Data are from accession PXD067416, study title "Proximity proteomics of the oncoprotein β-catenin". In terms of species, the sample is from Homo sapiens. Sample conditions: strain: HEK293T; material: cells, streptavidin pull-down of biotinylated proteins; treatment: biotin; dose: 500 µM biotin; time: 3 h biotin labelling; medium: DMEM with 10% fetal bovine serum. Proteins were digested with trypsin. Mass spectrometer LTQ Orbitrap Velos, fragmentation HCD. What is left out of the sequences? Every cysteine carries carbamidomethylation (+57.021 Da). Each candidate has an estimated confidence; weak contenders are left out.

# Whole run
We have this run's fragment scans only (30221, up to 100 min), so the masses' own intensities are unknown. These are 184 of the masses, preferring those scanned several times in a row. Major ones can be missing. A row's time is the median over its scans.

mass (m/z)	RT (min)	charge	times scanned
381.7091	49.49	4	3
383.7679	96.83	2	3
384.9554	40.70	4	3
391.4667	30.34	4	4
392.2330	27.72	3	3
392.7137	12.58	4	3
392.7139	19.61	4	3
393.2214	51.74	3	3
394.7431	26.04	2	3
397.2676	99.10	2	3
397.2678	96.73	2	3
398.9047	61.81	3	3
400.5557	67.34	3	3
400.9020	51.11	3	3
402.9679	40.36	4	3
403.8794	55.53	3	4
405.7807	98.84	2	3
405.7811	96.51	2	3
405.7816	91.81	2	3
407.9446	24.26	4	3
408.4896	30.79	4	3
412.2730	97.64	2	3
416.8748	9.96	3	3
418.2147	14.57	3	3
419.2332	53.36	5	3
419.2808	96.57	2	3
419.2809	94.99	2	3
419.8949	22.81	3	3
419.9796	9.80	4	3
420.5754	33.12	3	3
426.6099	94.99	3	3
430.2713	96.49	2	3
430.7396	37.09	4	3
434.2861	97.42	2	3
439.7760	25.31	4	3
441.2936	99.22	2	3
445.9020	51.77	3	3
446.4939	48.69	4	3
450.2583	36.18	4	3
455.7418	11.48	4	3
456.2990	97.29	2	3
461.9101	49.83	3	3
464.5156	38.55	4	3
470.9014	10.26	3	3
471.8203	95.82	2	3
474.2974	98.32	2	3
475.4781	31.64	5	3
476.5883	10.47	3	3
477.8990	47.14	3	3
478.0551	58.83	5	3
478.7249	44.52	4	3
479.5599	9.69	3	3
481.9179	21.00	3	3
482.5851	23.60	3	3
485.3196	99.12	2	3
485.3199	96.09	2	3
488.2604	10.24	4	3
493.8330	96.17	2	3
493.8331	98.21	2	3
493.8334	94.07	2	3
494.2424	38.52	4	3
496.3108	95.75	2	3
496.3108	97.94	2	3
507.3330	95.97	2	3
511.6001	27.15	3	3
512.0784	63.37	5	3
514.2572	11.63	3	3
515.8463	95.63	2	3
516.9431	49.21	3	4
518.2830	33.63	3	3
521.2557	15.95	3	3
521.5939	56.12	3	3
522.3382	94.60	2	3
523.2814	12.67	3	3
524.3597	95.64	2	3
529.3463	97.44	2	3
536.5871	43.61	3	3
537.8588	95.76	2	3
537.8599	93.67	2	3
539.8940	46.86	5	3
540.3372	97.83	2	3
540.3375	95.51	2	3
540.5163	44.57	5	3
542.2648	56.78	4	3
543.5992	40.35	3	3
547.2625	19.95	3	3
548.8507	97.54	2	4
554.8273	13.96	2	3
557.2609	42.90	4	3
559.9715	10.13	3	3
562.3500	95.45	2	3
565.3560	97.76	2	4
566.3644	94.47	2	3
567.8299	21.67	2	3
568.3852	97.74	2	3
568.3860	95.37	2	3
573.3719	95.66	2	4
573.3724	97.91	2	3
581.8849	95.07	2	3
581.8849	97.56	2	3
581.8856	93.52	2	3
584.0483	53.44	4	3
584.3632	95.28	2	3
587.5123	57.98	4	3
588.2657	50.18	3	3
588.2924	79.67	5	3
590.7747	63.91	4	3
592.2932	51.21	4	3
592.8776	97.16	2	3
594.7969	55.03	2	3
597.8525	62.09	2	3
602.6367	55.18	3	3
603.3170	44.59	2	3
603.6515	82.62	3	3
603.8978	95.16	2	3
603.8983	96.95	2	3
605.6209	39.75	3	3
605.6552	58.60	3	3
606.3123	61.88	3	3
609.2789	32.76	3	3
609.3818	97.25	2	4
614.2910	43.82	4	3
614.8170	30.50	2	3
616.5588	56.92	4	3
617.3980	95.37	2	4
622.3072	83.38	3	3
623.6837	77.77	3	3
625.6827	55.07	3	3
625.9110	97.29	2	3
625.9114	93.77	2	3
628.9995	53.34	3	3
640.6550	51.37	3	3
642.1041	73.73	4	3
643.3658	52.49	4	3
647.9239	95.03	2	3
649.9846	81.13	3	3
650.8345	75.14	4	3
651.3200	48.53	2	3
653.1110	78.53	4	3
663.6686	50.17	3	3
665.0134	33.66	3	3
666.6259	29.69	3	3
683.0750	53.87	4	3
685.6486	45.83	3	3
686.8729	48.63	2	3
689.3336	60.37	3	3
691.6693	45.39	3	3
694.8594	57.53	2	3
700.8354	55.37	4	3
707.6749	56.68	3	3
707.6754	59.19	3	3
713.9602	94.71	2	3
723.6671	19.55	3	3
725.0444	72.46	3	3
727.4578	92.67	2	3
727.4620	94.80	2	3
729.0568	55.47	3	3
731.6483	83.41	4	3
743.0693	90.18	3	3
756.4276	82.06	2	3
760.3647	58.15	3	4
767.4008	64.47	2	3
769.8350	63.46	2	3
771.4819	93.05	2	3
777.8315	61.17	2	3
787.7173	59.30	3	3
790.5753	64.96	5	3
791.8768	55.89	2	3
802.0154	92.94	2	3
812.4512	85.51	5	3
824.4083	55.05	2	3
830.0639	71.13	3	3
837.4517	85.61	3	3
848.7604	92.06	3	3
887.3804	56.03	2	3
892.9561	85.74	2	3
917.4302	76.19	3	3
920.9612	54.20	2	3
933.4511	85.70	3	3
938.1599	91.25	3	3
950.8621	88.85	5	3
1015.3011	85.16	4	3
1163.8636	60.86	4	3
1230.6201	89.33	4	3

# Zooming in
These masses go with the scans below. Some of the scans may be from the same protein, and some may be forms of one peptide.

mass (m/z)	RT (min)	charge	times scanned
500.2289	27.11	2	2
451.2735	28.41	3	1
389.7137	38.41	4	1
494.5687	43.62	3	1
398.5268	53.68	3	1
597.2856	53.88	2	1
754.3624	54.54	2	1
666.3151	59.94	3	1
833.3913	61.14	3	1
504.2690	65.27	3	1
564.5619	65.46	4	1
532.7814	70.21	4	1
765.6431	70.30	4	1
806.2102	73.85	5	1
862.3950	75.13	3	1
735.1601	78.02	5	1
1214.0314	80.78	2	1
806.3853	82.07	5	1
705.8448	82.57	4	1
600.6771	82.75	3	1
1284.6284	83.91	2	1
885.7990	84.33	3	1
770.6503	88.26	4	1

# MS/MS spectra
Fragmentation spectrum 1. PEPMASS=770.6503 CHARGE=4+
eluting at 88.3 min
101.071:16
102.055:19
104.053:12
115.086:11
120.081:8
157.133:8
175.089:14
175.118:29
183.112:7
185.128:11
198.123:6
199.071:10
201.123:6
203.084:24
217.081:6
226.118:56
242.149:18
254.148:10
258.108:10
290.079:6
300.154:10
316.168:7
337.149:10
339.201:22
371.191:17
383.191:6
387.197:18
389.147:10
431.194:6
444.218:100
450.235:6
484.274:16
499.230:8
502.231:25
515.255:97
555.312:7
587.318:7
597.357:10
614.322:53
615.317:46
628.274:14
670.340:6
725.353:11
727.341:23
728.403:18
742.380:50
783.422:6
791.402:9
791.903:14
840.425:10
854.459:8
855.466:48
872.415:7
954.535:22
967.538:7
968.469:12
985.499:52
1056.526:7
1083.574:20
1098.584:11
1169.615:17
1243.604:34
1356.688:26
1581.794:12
Proposed sequence: MALDALLQEIALSEPQLCEVLQVAGPDR
Confidence: secure, 99%
From: Zinc finger CCCH-type antiviral protein 1 (ZC3HAV1, Q7Z2W4)
Peaks accounted for: 175.12 y1+, 387.20 y3+, 444.22 y4+, 515.26 y5+, 614.32 y6+, 742.38 y7+, 855.47 y8+, 954.54 y9+, 1083.57 y10+, 1243.60 y11+, 1356.69 y12+, 1581.79 y14+, 791.40 y14++, 203.08 b2+, 316.17 b3+, 431.19 b4+, 502.23 b5+, 615.32 b6+, 728.40 b7+, 985.50 b9+, 1098.58 b10+, 1169.62 b11+, 725.35 y7-NH3+, 670.34 y12-NH3++, 968.47 b9-NH3+, 175.09 a2+, 587.32 a6+, 157.13 internal AL-CO, 183.11 internal LS-H2O, 185.13 internal AL, 198.12 internal PQ-CO, 199.07 internal SE-H2O, 201.12 internal LS, 217.08 internal SE, 226.12 internal PQ, 242.15 internal LQ, 258.11 internal QE, 290.08 internal CE, 300.15 internal ALD, 339.20 internal PQL, 371.19 internal LQE, 389.15 internal CEV, 484.27 internal LLQE, 499.23 internal PQLC, 628.27 internal PQLCE, 727.34 internal PQLCEV, 101.07 Q immonium, 102.06 E immonium, 104.05 M immonium, 791.90 y14++ iso1

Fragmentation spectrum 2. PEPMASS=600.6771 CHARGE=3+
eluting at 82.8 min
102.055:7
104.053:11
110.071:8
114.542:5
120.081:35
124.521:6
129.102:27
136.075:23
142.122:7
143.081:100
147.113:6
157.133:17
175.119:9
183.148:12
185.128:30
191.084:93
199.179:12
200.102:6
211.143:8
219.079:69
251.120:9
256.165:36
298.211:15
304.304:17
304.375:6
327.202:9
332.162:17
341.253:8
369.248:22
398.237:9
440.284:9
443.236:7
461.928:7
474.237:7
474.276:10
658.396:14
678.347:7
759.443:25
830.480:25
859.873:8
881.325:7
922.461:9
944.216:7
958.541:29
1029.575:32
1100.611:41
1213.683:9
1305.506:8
Proposed sequence: SMLAALIAAQATALNRGK
Confidence: secure, 99%
From: Isoform 2 of Ribonucleoprotein PTB-binding 1 (RAVER1, Q8IY67-2) (or a close relative)
Peaks accounted for: 147.11 y1+, 474.28 y4+, 658.40 y6+, 759.44 y7+, 830.48 y8+, 958.54 y9+, 1029.58 y10+, 1100.61 y11+, 219.08 b2+, 332.16 b3+, 474.24 b5+, 129.10 y1-H2O+, 191.08 a2+, 143.08 internal AA, 157.13 internal LA-CO, 185.13 internal LA, 200.10 internal AQ, 256.17 internal LAA, 298.21 internal ALI, 369.25 internal LAAL, 104.05 M immonium

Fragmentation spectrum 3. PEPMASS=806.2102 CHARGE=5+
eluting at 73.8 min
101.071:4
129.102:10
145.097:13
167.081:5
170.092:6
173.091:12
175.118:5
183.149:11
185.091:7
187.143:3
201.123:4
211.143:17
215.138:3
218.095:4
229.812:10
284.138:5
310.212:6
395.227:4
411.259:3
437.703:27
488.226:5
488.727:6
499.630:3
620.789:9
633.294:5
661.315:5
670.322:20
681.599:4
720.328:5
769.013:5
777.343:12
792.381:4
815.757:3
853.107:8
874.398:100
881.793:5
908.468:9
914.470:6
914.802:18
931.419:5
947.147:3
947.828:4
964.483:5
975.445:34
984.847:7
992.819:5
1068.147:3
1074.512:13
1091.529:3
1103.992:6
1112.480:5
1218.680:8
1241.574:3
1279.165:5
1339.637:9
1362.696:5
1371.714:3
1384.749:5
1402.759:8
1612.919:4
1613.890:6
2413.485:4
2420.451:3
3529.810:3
Proposed sequence: RLSHDNMEEKVPWVCPRPLVLPSPLVTPGSNSQER selected as M+2
Confidence: probable, 90%
From: Serine/threonine-protein phosphatase 1 regulatory subunit 10 (PPP1R10, Q96QC0)
Peaks accounted for: 175.12 y1+, 633.29 y5+, 720.33 y6+, 777.34 y7+, 874.40 y8+, 437.70 y8++, 975.45 y9+, 488.23 y9++, 1074.51 y10+, 1112.48 b9+, 620.79 b10++, 1339.64 b11+, 670.32 b11++, 1279.17 b21++, 853.11 b21+++, 914.47 b23+++, 661.32 b11-H2O++, 1362.70 b23-NH3++, 167.08 internal PS-H2O, 183.15 internal PL-CO, 185.09 internal PS, 201.12 internal LS, 211.14 internal PL, 284.14 internal PW, 310.21 internal PLV, 395.23 internal LPSP, 411.26 internal PLVT, 101.07 Q immonium, 488.73 y9++ iso1, 914.80 b23+++ iso1

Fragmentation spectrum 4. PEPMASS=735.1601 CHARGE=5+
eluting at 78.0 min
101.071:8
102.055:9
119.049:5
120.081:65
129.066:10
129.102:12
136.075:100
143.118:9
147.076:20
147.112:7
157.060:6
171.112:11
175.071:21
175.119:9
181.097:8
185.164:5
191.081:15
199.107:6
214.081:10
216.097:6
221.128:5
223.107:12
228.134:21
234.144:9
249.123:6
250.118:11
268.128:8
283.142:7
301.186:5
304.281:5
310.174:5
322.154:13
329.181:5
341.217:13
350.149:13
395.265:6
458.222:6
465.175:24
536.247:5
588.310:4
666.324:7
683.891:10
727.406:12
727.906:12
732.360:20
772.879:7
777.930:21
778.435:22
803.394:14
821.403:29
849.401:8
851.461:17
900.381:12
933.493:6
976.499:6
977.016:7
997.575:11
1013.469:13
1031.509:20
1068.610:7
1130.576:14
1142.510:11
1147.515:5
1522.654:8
Proposed sequence: SSGGSGGGPLSHFYSGSPTSYFTSGLQAGLKQSHLSK
Confidence: probable, 90%
From: Isoform 2 of Ribonucleoprotein PTB-binding 1 (RAVER1, Q8IY67-2)
Peaks accounted for: 147.11 y1+, 234.14 y2+, 997.58 y9+, 1068.61 y10+, 683.89 y13++, 727.41 y14++, 777.93 y15++, 851.46 y16++, 175.07 b2+, 1522.65 b17+, 129.10 y1-H2O+, 157.06 b2-H2O+, 214.08 b3-H2O+, 147.08 a2+, 129.07 internal AG, 143.12 internal GL-CO, 171.11 internal GL, 181.10 internal PT-H2O, 199.11 internal PT, 216.10 internal QS, 221.13 internal FT-CO, 249.12 internal FT, 101.07 Q immonium, 120.08 F immonium, 136.08 Y immonium, 727.91 y14++ iso1, 778.44 y15++ iso1

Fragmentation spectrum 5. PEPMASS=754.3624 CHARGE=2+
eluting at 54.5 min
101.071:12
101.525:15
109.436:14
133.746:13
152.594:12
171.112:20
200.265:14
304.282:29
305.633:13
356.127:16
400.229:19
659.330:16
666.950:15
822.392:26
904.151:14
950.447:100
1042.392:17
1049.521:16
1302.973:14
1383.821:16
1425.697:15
Proposed sequence: AVSSNVGAYMQPGAR
Confidence: probable, 90%
From: Tuftelin-interacting protein 11 (TFIP11, Q9UBB9)
Peaks accounted for: 400.23 y4+, 659.33 y6+, 822.39 y7+, 950.45 y9+, 1049.52 y10+, 171.11 b2+, 101.07 Q immonium

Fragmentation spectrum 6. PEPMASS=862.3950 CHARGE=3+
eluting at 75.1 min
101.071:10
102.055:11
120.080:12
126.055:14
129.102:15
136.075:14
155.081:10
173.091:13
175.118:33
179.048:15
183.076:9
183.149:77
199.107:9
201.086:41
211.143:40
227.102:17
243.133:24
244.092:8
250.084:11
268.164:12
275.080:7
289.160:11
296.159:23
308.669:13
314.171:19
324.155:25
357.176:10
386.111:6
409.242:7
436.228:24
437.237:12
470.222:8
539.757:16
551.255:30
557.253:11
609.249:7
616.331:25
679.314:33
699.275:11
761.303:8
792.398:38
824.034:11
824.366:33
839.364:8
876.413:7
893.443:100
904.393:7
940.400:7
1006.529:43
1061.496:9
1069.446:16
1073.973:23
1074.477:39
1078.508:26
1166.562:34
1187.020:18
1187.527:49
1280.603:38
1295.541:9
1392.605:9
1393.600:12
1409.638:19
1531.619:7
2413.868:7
Proposed sequence: LPPEPGLSDSYSFDYPSDMGPRR selected as M+2
Confidence: probable, 90%
From: Isoform 2 of Ribonucleoprotein PTB-binding 1 (RAVER1, Q8IY67-2)
Peaks accounted for: 175.12 y1+, 616.33 y5+, 308.67 y5++, 1078.51 y9+, 539.76 y9++, 839.36 y14++, 940.40 y16++, 1073.97 y19++, 1187.02 y21++, 824.03 y22+++, 211.14 b2+, 437.24 b4+, 357.18 y6-H2O++, 183.15 a2+, 409.24 a4+, 268.16 internal PGL, 324.16 internal PPE, 470.22 internal PGLSD, 557.25 internal PGLSDS, 102.06 E immonium, 120.08 F immonium, 136.08 Y immonium, 824.37 y22+++ iso1, 1074.48 y19++ iso1, 1187.53 y21++ iso1

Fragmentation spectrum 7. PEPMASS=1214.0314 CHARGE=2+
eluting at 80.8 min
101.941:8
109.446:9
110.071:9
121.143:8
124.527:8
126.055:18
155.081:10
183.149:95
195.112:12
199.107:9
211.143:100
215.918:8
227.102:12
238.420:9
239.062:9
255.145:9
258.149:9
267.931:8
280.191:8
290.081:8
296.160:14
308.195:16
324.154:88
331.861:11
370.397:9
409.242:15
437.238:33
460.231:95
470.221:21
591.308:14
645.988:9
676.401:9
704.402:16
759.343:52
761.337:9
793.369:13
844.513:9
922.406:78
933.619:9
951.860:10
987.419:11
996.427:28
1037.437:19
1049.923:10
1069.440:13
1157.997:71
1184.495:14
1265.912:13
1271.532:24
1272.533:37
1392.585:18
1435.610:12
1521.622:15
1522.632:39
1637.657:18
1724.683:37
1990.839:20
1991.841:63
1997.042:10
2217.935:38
Proposed sequence: LPPEPGLSDSYSFDYPSDMGPR
Confidence: probable, 90%
From: Isoform 2 of Ribonucleoprotein PTB-binding 1 (RAVER1, Q8IY67-2)
Peaks accounted for: 460.23 y4+, 759.34 y7+, 922.41 y8+, 1037.44 y9+, 1184.50 y10+, 1271.53 y11+, 1521.62 y13+, 1990.84 y18+, 211.14 b2+, 308.20 b3+, 437.24 b4+, 591.31 b6+, 704.40 b7+, 255.15 y2-NH3+, 987.42 y18-NH3++, 183.15 a2+, 409.24 a4+, 676.40 a7+, 155.08 internal PG, 195.11 internal PP, 199.11 internal PE-CO, 227.10 internal PE, 324.15 internal PPE, 470.22 internal PGLSD, 1272.53 y11+ iso1

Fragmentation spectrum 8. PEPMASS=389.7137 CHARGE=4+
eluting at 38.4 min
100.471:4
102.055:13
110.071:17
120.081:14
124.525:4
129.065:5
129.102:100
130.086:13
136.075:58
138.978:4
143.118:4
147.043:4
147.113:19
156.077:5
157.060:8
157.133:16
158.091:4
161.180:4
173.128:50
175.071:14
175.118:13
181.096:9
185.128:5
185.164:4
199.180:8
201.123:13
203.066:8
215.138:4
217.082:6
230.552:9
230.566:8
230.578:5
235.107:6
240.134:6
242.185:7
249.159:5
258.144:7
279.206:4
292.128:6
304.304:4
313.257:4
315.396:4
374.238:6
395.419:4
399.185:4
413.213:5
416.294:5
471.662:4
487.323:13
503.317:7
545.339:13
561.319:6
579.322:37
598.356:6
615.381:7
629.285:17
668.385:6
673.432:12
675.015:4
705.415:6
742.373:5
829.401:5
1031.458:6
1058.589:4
Proposed sequence: ALKLVSDSLSEHEK
Confidence: secure, 99%
From: Zinc finger RNA-binding protein (ZFR, Q96KR1)
Peaks accounted for: 147.11 y1+, 413.21 y3+, 629.29 y5+, 742.37 y6+, 829.40 y7+, 1031.46 y9+, 185.13 b2+, 129.10 y1-H2O+, 130.09 y1-NH3+, 258.14 y2-H2O+, 157.13 a2+, 102.06 E immonium, 110.07 H immonium

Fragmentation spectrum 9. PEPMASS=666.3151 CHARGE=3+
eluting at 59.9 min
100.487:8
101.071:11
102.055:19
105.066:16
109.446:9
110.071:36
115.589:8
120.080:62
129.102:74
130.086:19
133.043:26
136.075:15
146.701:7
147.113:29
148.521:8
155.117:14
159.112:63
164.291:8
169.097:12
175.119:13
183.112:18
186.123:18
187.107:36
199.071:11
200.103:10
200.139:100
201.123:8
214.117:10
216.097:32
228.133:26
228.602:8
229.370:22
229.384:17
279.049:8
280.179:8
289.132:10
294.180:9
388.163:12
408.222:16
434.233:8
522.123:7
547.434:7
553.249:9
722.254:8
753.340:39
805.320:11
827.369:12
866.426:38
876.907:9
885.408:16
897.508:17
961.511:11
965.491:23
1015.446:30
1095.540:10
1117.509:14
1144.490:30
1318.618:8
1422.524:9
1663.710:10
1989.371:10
Proposed sequence: NLCKYSHEVLSEENFK
Confidence: probable, 90%
From: Zinc finger CCCH-type antiviral protein 1 (ZC3HAV1, Q7Z2W4)
Peaks accounted for: 147.11 y1+, 294.18 y2+, 408.22 y3+, 753.34 y6+, 866.43 y7+, 965.49 y8+, 1318.62 y11+, 885.41 y14++, 228.13 b2+, 388.16 b3+, 129.10 y1-H2O+, 130.09 y1-NH3+, 200.14 a2+, 183.11 internal LS-H2O, 201.12 internal LS, 289.13 internal CK, 102.06 E immonium, 110.07 H immonium, 120.08 F immonium, 133.04 C(cam) immonium, 136.08 Y immonium

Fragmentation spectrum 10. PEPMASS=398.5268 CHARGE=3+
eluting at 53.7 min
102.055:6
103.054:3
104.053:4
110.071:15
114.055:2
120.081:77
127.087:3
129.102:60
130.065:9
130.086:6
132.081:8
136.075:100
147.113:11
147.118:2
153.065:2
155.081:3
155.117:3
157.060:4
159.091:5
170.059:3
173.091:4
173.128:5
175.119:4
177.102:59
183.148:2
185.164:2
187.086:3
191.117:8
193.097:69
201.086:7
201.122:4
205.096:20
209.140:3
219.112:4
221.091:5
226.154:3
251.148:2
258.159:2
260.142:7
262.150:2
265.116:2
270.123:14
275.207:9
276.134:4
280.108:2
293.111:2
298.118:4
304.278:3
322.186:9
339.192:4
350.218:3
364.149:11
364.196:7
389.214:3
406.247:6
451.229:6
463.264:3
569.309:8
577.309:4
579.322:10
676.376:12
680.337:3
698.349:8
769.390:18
Proposed sequence: GYGFAEYMKK
Confidence: secure, 99%
From: Isoform 2 of Ribonucleoprotein PTB-binding 1 (RAVER1, Q8IY67-2) (or a close relative)
Peaks accounted for: 147.11 y1+, 275.21 y2+, 406.25 y3+, 569.31 y4+, 698.35 y5+, 769.39 y6+, 221.09 b2+, 129.10 y1-H2O+, 130.09 y1-NH3+, 680.34 y5-H2O+, 193.10 a2+, 173.09 internal AE-CO, 177.10 internal GF-CO, 191.12 internal FA-CO, 201.09 internal AE, 205.10 internal GF, 219.11 internal FA, 260.14 internal MK, 265.12 internal EY-CO, 276.13 internal GFA, 293.11 internal EY, 364.15 internal AEY, 102.06 E immonium, 104.05 M immonium, 120.08 F immonium, 136.08 Y immonium

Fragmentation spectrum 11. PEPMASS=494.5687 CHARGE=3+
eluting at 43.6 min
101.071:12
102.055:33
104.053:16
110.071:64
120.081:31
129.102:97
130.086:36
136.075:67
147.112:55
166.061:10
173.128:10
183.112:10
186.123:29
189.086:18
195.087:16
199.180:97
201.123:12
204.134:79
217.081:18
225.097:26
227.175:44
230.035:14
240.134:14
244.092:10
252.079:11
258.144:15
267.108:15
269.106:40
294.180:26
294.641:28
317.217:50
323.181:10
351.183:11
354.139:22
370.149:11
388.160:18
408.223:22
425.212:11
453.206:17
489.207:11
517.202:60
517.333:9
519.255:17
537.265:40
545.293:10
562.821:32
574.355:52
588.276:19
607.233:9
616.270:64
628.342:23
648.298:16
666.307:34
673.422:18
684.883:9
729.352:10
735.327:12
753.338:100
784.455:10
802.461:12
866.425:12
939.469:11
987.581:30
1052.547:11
Compared with scan 9, the neutral mass is about 515.24 Da lighter. The peaks in common include scan 9's y1+, y2+, y3+, y6+ and y7+.
Proposed sequence: YSHEVLSEENFK
Confidence: secure, 99%
From: Zinc finger CCCH-type antiviral protein 1 (ZC3HAV1, Q7Z2W4)
Peaks accounted for: 147.11 y1+, 294.18 y2+, 408.22 y3+, 537.27 y4+, 666.31 y5+, 753.34 y6+, 866.43 y7+, 388.16 b3+, 517.20 b4+, 616.27 b5+, 729.35 b6+, 129.10 y1-H2O+, 130.09 y1-NH3+, 519.26 y4-H2O+, 648.30 y5-H2O+, 735.33 y6-H2O+, 370.15 b3-H2O+, 489.21 a4+, 588.28 a5+, 354.14 internal SHE, 453.21 internal SHEV, 102.06 E immonium, 110.07 H immonium, 120.08 F immonium, 136.08 Y immonium
Looks chimeric with: LLMHGKEVGSIIGK (3+, m/z 494.62): 204.13 y2+, 227.18 b2+, 317.22 y3+, 517.33 y5+, 574.36 y6+, 673.42 y7+, 802.46 y8+, 987.58 y10+, 1052.55 b10+

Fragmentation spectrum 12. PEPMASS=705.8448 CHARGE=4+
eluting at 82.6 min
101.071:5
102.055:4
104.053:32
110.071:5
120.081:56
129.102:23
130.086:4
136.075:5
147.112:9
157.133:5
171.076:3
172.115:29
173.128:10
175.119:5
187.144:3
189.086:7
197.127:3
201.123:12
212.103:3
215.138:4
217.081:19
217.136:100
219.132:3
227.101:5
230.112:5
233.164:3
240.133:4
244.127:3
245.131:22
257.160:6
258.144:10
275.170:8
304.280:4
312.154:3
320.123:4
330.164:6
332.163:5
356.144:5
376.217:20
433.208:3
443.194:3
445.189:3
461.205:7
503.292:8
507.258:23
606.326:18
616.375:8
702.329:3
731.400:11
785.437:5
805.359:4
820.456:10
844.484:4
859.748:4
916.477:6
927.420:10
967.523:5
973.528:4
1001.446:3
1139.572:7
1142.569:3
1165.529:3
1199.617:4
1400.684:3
Proposed sequence: MISEIDKEGTGKMNFGDFLTVMTQK
Confidence: secure, 99%
From: Centrin-2 (CETN2, P41208)
Peaks accounted for: 147.11 y1+, 275.17 y2+, 376.22 y3+, 507.26 y4+, 606.33 y5+, 820.46 y7+, 967.52 y8+, 1139.57 y10+, 1400.68 y12+, 245.13 b2+, 332.16 b3+, 461.21 b4+, 927.42 b17++, 129.10 y1-H2O+, 130.09 y1-NH3+, 257.16 y2-H2O+, 258.14 y2-NH3+, 443.19 b4-H2O+, 702.33 b13-NH3++, 217.14 a2+, 433.21 a4+, 173.13 internal IS-CO, 187.14 internal LT-CO, 189.09 internal SE-CO, 197.13 internal LT-H2O, 201.12 internal IS, 212.10 internal TQ-H2O, 215.14 internal LT, 217.08 internal SE, 230.11 internal TQ, 244.13 internal DK, 312.15 internal ISE-H2O, 320.12 internal FGD, 330.16 internal ISE, 445.19 internal SEID, 101.07 Q immonium, 102.06 E immonium, 104.05 M immonium, 120.08 F immonium
Looks chimeric with: KLDVSIEMPEELDISQLR (3+, m/z 705.70): 175.12 y1+, 503.29 y4+, 616.38 y5+, 731.40 y6+, 785.44 b7+, 844.48 y7+, 916.48 b8+, 973.53 y8+, 1142.57 b10+, 1199.62 y10+

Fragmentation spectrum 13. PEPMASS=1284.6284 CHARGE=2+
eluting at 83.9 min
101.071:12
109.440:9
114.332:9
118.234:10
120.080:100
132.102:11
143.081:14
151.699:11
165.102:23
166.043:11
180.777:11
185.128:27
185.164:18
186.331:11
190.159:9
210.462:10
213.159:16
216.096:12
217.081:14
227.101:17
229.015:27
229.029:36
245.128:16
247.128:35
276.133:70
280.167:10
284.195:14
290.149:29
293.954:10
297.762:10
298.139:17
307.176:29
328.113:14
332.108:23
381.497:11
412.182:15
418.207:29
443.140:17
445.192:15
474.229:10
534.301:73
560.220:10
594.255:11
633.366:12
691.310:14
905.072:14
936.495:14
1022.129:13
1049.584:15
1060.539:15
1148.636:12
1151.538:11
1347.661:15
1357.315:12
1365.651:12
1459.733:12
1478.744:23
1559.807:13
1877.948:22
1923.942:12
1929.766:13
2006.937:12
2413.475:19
Proposed sequence: AAFQPEAN(deam)PSHLTLNTALVESEDL
Confidence: uncertain, 55%
Next best: AAFQPEANPSHLTLNTALVESEDL selected as M+1 (outside chance, 5%); AAFQ(deam)PEANPSHLTLNTALVESEDL (outside chance, 5%); something unlisted (outside chance, 35%)
From: Palladin (PALLD, Q8WX93), if the peptide is right
Fragments explained for the leading candidate: 132.10 y1+, 247.13 y2+, 691.31 y6+, 143.08 b2+, 290.15 b3+, 418.21 b4+, 1365.65 b13+, 1478.74 b14+, 1877.95 b18+, 445.19 y4-H2O+, 284.20 internal ALV, 298.14 internal PEA, 332.11 internal SED, 101.07 Q immonium, 120.08 F immonium

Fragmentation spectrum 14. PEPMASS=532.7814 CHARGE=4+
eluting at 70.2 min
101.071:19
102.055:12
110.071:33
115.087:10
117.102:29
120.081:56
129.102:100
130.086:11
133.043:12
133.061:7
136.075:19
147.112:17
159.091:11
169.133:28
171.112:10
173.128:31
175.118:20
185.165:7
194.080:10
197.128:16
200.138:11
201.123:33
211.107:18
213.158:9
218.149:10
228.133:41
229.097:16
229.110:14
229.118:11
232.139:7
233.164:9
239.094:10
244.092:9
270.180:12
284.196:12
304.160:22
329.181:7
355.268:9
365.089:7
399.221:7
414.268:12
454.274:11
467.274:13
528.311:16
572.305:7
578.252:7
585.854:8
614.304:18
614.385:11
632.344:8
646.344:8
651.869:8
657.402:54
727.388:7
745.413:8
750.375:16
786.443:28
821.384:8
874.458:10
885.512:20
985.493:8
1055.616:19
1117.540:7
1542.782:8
Proposed sequence: GKKEVCPVLDQFLCHVAK
Confidence: probable, 90%
From: Serine/threonine-protein phosphatase 4 regulatory subunit 2 (PPP4R2, Q9NY27)
Peaks accounted for: 147.11 y1+, 218.15 y2+, 454.27 y4+, 614.30 y5+, 727.39 y6+, 874.46 y7+, 1117.54 y9+, 129.10 y1-H2O+, 130.09 y1-NH3+, 200.14 y2-H2O+, 201.12 y2-NH3+, 985.49 y8-NH3+, 101.07 Q immonium, 102.06 E immonium, 110.07 H immonium, 120.08 F immonium, 133.04 C(cam) immonium

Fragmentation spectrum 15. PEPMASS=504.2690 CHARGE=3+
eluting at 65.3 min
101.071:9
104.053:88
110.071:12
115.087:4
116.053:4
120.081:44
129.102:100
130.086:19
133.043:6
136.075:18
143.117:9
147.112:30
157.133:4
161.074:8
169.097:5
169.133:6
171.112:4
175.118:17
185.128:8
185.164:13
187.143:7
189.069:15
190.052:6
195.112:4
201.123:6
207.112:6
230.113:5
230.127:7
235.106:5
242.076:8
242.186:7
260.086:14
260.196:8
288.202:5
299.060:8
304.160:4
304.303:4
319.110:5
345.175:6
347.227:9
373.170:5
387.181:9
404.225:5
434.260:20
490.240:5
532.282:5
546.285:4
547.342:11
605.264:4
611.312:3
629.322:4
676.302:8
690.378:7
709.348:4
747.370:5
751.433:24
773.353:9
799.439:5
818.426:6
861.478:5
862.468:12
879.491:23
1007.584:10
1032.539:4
Proposed sequence: MGSDLKQGFISSLK
Confidence: secure, 99%
From: SEC23-interacting protein (SEC23IP, Q9Y6Y8)
Peaks accounted for: 147.11 y1+, 260.20 y2+, 347.23 y3+, 434.26 y4+, 547.34 y5+, 751.43 y7+, 879.49 y8+, 1007.58 y9+, 690.38 y13++, 189.07 b2+, 129.10 y1-H2O+, 130.09 y1-NH3+, 242.19 y2-H2O+, 861.48 y8-H2O+, 862.47 y8-NH3+, 161.07 a2+, 201.12 internal IS, 242.08 internal GSD-H2O, 260.09 internal GSD, 373.17 internal GSDL, 101.07 Q immonium, 104.05 M immonium, 120.08 F immonium

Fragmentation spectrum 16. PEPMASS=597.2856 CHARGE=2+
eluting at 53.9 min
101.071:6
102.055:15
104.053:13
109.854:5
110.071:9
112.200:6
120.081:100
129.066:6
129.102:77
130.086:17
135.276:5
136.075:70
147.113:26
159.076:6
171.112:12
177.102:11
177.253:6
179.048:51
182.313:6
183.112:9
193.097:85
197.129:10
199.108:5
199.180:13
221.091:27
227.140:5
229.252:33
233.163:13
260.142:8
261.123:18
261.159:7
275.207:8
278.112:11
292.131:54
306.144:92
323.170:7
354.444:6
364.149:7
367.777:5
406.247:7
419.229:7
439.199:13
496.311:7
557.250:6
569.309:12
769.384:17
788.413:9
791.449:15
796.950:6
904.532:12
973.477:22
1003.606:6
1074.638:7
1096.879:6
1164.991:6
The same neutral mass as scan 10, in a different charge state and at about the same time. Shared peaks include scan 10's b2+, y1+, y2+, y3+, y4+ and y6+.
Proposed sequence: GYGFAEYMKK
Confidence: secure, 99%
From: Isoform 2 of Ribonucleoprotein PTB-binding 1 (RAVER1, Q8IY67-2) (or a close relative)
Peaks accounted for: 147.11 y1+, 275.21 y2+, 406.25 y3+, 569.31 y4+, 769.38 y6+, 973.48 y8+, 221.09 b2+, 278.11 b3+, 129.10 y1-H2O+, 130.09 y1-NH3+, 193.10 a2+, 260.14 internal MK, 364.15 internal AEY, 439.20 internal YGFA, 102.06 E immonium, 104.05 M immonium, 120.08 F immonium, 136.08 Y immonium
Looks chimeric with: KAISSTEAVLNNRFIK (3+, m/z 597.67): 788.41 b8+, 791.45 y6+, 904.53 y7+, 1003.61 y8+, 1074.64 y9+

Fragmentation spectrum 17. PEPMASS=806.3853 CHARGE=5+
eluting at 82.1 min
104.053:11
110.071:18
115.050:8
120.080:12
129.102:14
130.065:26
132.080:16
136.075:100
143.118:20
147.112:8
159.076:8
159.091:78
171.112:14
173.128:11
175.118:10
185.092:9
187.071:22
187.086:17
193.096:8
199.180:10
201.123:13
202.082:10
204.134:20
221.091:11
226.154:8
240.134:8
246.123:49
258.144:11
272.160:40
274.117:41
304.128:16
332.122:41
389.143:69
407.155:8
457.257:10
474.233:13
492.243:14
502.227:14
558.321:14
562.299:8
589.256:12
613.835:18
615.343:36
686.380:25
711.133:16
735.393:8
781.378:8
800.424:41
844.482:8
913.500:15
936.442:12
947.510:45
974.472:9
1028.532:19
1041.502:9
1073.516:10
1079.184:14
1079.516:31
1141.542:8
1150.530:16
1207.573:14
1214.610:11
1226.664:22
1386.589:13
Proposed sequence: EGYGLSWNSNLSGHLLSASDDHTVCLWDINAGPKEGK
Confidence: probable, 90%
From: Histone-binding protein RBBP7 (RBBP7, Q16576)
Peaks accounted for: 147.11 y1+, 204.13 y2+, 558.32 y5+, 615.34 y6+, 686.38 y7+, 800.42 y8+, 913.50 y9+, 457.26 y9++, 1028.53 y10+, 1214.61 y11+, 1150.53 y21++, 936.44 y26+++, 1079.18 y30+++, 187.07 b2+, 407.16 b4+, 129.10 y1-H2O+, 332.12 b3-H2O+, 389.14 b4-H2O+, 502.23 b5-H2O+, 589.26 b6-H2O+, 159.08 a2+, 143.12 internal GL-CO, 171.11 internal GL, 173.13 internal LS-CO, 193.10 internal GY-CO, 201.12 internal LS, 202.08 internal NS, 221.09 internal GY, 226.15 internal PK, 240.13 internal KE-H2O, 246.12 internal SW-CO, 258.14 internal KE, 272.16 internal LSA, 274.12 internal SW, 474.23 internal TVCL, 110.07 H immonium, 136.08 Y immonium, 159.09 W immonium, 1079.52 y30+++ iso1

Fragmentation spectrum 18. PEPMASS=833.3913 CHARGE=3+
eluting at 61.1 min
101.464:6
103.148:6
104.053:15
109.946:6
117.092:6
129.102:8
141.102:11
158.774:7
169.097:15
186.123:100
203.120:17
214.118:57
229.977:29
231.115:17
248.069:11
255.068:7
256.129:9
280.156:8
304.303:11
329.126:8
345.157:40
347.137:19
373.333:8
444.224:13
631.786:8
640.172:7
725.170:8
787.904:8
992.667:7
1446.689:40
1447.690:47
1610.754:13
Proposed sequence: NVMVVSCVYPSSEKNNSNSLNR
Confidence: uncertain, 60%
Next best: something unlisted (uncertain, 40%)
From: Serine/threonine-protein phosphatase 4 regulatory subunit 2 (PPP4R2, Q9NY27), if the peptide is right
Peaks accounted for: 1446.69 y13+, 214.12 b2+, 345.16 b3+, 444.22 b4+, 186.12 a2+, 203.12 internal VM-CO, 231.12 internal VM, 248.07 internal SC, 329.13 internal VSC-H2O, 347.14 internal VSC, 104.05 M immonium, 1447.69 y13+ iso1

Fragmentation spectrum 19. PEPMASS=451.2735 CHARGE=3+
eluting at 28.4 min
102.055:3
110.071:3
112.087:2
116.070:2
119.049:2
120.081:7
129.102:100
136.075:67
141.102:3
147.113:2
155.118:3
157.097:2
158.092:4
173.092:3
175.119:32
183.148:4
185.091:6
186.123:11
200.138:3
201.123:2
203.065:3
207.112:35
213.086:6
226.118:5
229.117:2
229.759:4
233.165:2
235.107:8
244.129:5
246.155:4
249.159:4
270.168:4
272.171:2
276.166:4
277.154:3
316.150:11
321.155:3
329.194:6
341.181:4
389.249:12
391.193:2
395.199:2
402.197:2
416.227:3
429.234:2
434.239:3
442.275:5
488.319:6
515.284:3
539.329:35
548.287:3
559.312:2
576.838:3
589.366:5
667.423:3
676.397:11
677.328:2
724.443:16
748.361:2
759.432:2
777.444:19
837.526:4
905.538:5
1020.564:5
Proposed sequence: AKSDLLGKPLGPR
Confidence: secure, 99%
From: Isoform 2 of Ribonucleoprotein PTB-binding 1 (RAVER1, Q8IY67-2) (or a close relative)
Peaks accounted for: 175.12 y1+, 272.17 y2+, 329.19 y3+, 442.28 y4+, 539.33 y5+, 270.17 y5++, 667.42 y6+, 724.44 y7+, 837.53 y8+, 576.84 y11++, 200.14 b2+, 402.20 b4+, 515.28 b5+, 158.09 y1-NH3+, 316.15 internal SDL, 429.23 internal SDLL, 112.09 R-NH3 immonium
Looks chimeric with: YAPDKTSTVLTR (3+, m/z 451.25): 235.11 b2+, 276.17 y2+, 389.25 y3+, 488.32 y4+, 589.37 y5+, 676.40 y6+, 777.44 y7+, 905.54 y8+, 1020.56 y9+

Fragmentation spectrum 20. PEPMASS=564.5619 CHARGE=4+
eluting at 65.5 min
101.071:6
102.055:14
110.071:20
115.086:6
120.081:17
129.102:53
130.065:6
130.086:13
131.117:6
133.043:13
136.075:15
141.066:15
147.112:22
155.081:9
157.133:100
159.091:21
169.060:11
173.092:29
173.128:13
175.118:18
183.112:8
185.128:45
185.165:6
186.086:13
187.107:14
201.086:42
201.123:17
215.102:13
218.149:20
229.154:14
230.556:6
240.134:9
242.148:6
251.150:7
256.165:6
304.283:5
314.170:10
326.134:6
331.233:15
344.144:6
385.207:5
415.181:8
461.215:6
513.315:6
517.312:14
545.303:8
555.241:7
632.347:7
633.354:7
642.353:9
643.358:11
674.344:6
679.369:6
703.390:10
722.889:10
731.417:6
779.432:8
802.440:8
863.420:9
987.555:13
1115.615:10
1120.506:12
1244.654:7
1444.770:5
Proposed sequence: ALAEVDVISLEQGKKEQIER
Confidence: secure, 99%
From: WD repeat-containing protein 46 (WDR46, O15213)
Peaks accounted for: 175.12 y1+, 545.30 y4+, 674.34 y5+, 802.44 y6+, 987.56 y8+, 1115.62 y9+, 1244.65 y10+, 679.37 y11++, 1444.77 y12+, 722.89 y12++, 779.43 y13++, 185.13 b2+, 256.17 b3+, 385.21 b4+, 157.13 a2+, 314.17 internal LAE, 326.13 internal EVD-H2O, 344.14 internal EVD, 415.18 internal AEVD, 101.07 Q immonium, 102.06 E immonium

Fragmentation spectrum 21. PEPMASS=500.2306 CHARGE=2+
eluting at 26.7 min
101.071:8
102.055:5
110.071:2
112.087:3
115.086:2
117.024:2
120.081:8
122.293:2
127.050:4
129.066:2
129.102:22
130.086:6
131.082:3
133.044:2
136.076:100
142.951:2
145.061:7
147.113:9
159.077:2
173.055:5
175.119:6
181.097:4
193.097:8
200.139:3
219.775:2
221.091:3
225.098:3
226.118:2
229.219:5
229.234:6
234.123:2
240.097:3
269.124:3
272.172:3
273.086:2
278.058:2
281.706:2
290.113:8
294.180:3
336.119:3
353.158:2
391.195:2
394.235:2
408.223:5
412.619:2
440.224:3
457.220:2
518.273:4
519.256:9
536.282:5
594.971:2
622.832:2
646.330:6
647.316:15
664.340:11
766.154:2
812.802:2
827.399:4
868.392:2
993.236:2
Proposed sequence: DGYQQNFK
Confidence: secure, 99%
From: Caprin-1 (CAPRIN1, Q14444)
Peaks accounted for: 147.11 y1+, 294.18 y2+, 408.22 y3+, 536.28 y4+, 664.34 y5+, 827.40 y6+, 173.06 b2+, 336.12 b3+, 129.10 y1-H2O+, 130.09 y1-NH3+, 391.20 y3-NH3+, 518.27 y4-H2O+, 519.26 y4-NH3+, 647.32 y5-NH3+, 145.06 a2+, 193.10 internal GY-CO, 221.09 internal GY, 101.07 Q immonium, 120.08 F immonium, 136.08 Y immonium

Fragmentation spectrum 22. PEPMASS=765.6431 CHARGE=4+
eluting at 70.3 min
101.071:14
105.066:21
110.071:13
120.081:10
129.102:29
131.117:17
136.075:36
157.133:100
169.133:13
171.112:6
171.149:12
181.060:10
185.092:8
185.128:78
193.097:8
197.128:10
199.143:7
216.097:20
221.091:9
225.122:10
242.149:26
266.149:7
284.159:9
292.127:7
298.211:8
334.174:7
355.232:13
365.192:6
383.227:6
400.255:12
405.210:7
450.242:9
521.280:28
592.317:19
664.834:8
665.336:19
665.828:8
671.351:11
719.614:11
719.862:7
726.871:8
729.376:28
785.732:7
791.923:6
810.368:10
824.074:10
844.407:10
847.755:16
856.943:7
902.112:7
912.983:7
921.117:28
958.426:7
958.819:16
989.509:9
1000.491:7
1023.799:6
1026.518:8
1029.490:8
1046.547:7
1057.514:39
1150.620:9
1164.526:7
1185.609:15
Proposed sequence: ALLGYADNQCKLELQGVKGGVDHAAAFGR selected as M+1
Confidence: probable, 85%
Next best: ALLGYADN(deam)QCKLELQGVKGGVDHAAAFGR (outside chance, 10%)
Either deamidation, or the instrument picked a heavier isotope.
From: Glyoxalase domain-containing protein 4 (GLOD4, Q9HC38)
Fragments explained for the leading candidate: 450.24 y4+, 521.28 y5+, 592.32 y6+, 729.38 y7+, 365.19 y7++, 844.41 y8+, 1000.49 y10+, 1057.51 y11+, 1185.61 y12+, 671.35 y14++, 791.92 y16++, 912.98 y18++, 785.73 y22+++, 824.07 y23+++, 847.76 y24+++, 902.11 y25+++, 921.12 y26+++, 958.82 y27+++, 185.13 b2+, 298.21 b3+, 355.23 b4+, 726.87 y15-NH3++, 665.34 b12-H2O++, 665.83 b12-NH3++, 157.13 a2+, 171.11 internal LG, 193.10 internal GY-CO, 221.09 internal GY, 242.15 internal LQ, 292.13 internal GYA, 334.17 internal LGY, 405.21 internal LGYA, 101.07 Q immonium, 110.07 H immonium, 120.08 F immonium, 136.08 Y immonium

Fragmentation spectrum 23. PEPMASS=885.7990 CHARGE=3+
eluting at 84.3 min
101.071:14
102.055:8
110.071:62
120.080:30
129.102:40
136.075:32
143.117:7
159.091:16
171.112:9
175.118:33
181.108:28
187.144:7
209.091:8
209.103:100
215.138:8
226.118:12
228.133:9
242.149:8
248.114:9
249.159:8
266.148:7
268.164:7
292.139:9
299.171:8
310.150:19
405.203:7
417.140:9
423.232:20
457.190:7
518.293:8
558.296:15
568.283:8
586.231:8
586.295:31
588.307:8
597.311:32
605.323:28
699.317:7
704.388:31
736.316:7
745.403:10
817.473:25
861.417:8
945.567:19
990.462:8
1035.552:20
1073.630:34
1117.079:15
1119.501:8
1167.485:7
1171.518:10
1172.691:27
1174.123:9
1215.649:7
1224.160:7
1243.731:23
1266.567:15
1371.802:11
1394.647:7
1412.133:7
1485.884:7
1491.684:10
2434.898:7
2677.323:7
Proposed sequence: HATIYPTEEELQAVQKIVSITER
Confidence: probable, 90%
From: Zinc finger RNA-binding protein (ZFR, Q96KR1)
Peaks accounted for: 175.12 y1+, 405.20 y3+, 518.29 y4+, 605.32 y5+, 704.39 y6+, 817.47 y7+, 945.57 y8+, 1073.63 y9+, 1172.69 y10+, 1243.73 y11+, 1371.80 y12+, 1035.55 y18++, 1117.08 y19++, 1224.16 y21++, 209.10 b2+, 310.15 b3+, 423.23 b4+, 586.30 b5+, 1171.52 b10+, 292.14 b3-H2O+, 568.28 b5-H2O+, 1394.65 b12-H2O+, 181.11 a2+, 143.12 internal AV-CO, 171.11 internal AV, 187.14 internal TI-CO, 215.14 internal TI, 228.13 internal VQ, 242.15 internal LQ, 299.17 internal QAV, 457.19 internal PTEE, 586.23 internal PTEEE, 699.32 internal PTEEEL, 101.07 Q immonium, 102.06 E immonium, 110.07 H immonium, 136.08 Y immonium
Looks chimeric with: ANHGPGMAMNWPQFEEWSADLNR (3+, m/z 886.72): 588.31 y5+, 736.32 b8+, 861.42 y7+, 990.46 y8+, 1119.50 y9+, 1266.57 y10+, 1491.68 y12+

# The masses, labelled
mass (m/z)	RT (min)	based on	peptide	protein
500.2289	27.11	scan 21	DGYQQNFK	CAPRIN1
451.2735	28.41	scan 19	AKSDLLGKPLGPR	RAVER1 (or a close relative)
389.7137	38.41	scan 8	ALKLVSDSLSEHEK	ZFR
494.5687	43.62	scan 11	YSHEVLSEENFK	ZC3HAV1
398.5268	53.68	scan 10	GYGFAEYMKK	RAVER1 (or a close relative)
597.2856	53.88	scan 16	GYGFAEYMKK	RAVER1 (or a close relative)
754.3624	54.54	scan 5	AVSSNVGAYMQPGAR	TFIP11
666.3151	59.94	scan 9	NLCKYSHEVLSEENFK	ZC3HAV1
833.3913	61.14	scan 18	NVMVVSCVYPSSEKNNSNSLNR (uncertain)	PPP4R2, if the peptide is right
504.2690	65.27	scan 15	MGSDLKQGFISSLK	SEC23IP
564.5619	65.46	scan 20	ALAEVDVISLEQGKKEQIER	WDR46
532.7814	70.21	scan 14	GKKEVCPVLDQFLCHVAK	PPP4R2
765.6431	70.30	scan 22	ALLGYADNQCKLELQGVKGGVDHAAAFGR selected as M+1	GLOD4
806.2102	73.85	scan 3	RLSHDNMEEKVPWVCPRPLVLPSPLVTPGSNSQER selected as M+2	PPP1R10
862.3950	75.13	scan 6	LPPEPGLSDSYSFDYPSDMGPRR selected as M+2	RAVER1
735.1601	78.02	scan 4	SSGGSGGGPLSHFYSGSPTSYFTSGLQAGLKQSHLSK	RAVER1
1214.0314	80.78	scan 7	LPPEPGLSDSYSFDYPSDMGPR	RAVER1
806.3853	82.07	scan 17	EGYGLSWNSNLSGHLLSASDDHTVCLWDINAGPKEGK	RBBP7
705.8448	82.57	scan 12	MISEIDKEGTGKMNFGDFLTVMTQK	CETN2
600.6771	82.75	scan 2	SMLAALIAAQATALNRGK	RAVER1 (or a close relative)
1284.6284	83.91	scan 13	AAFQPEAN(deam)PSHLTLNTALVESEDL (uncertain)	PALLD, if the peptide is right
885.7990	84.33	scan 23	HATIYPTEEELQAVQKIVSITER	ZFR
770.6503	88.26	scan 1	MALDALLQEIALSEPQLCEVLQVAGPDR	ZC3HAV1

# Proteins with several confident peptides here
- Scans 1, 9 and 11: 3 peptides of Zinc finger CCCH-type antiviral protein 1 (ZC3HAV1, Q7Z2W4). These scans cover residues 21-48 and 104-119 of its 902 residues.
- Scans 2, 4, 6, 7, 10, 16 and 19: 6 peptides of Isoform 2 of Ribonucleoprotein PTB-binding 1 (RAVER1, Q8IY67-2). These scans cover residues 174-183, 189-201, 305-322, 574-596 and 627-663 of its 739 residues. 3 of the peptides could also come from a close relative.
- Scans 8 and 23: 2 peptides of Zinc finger RNA-binding protein (ZFR, Q96KR1). These scans cover residues 731-767 of its 1074 residues.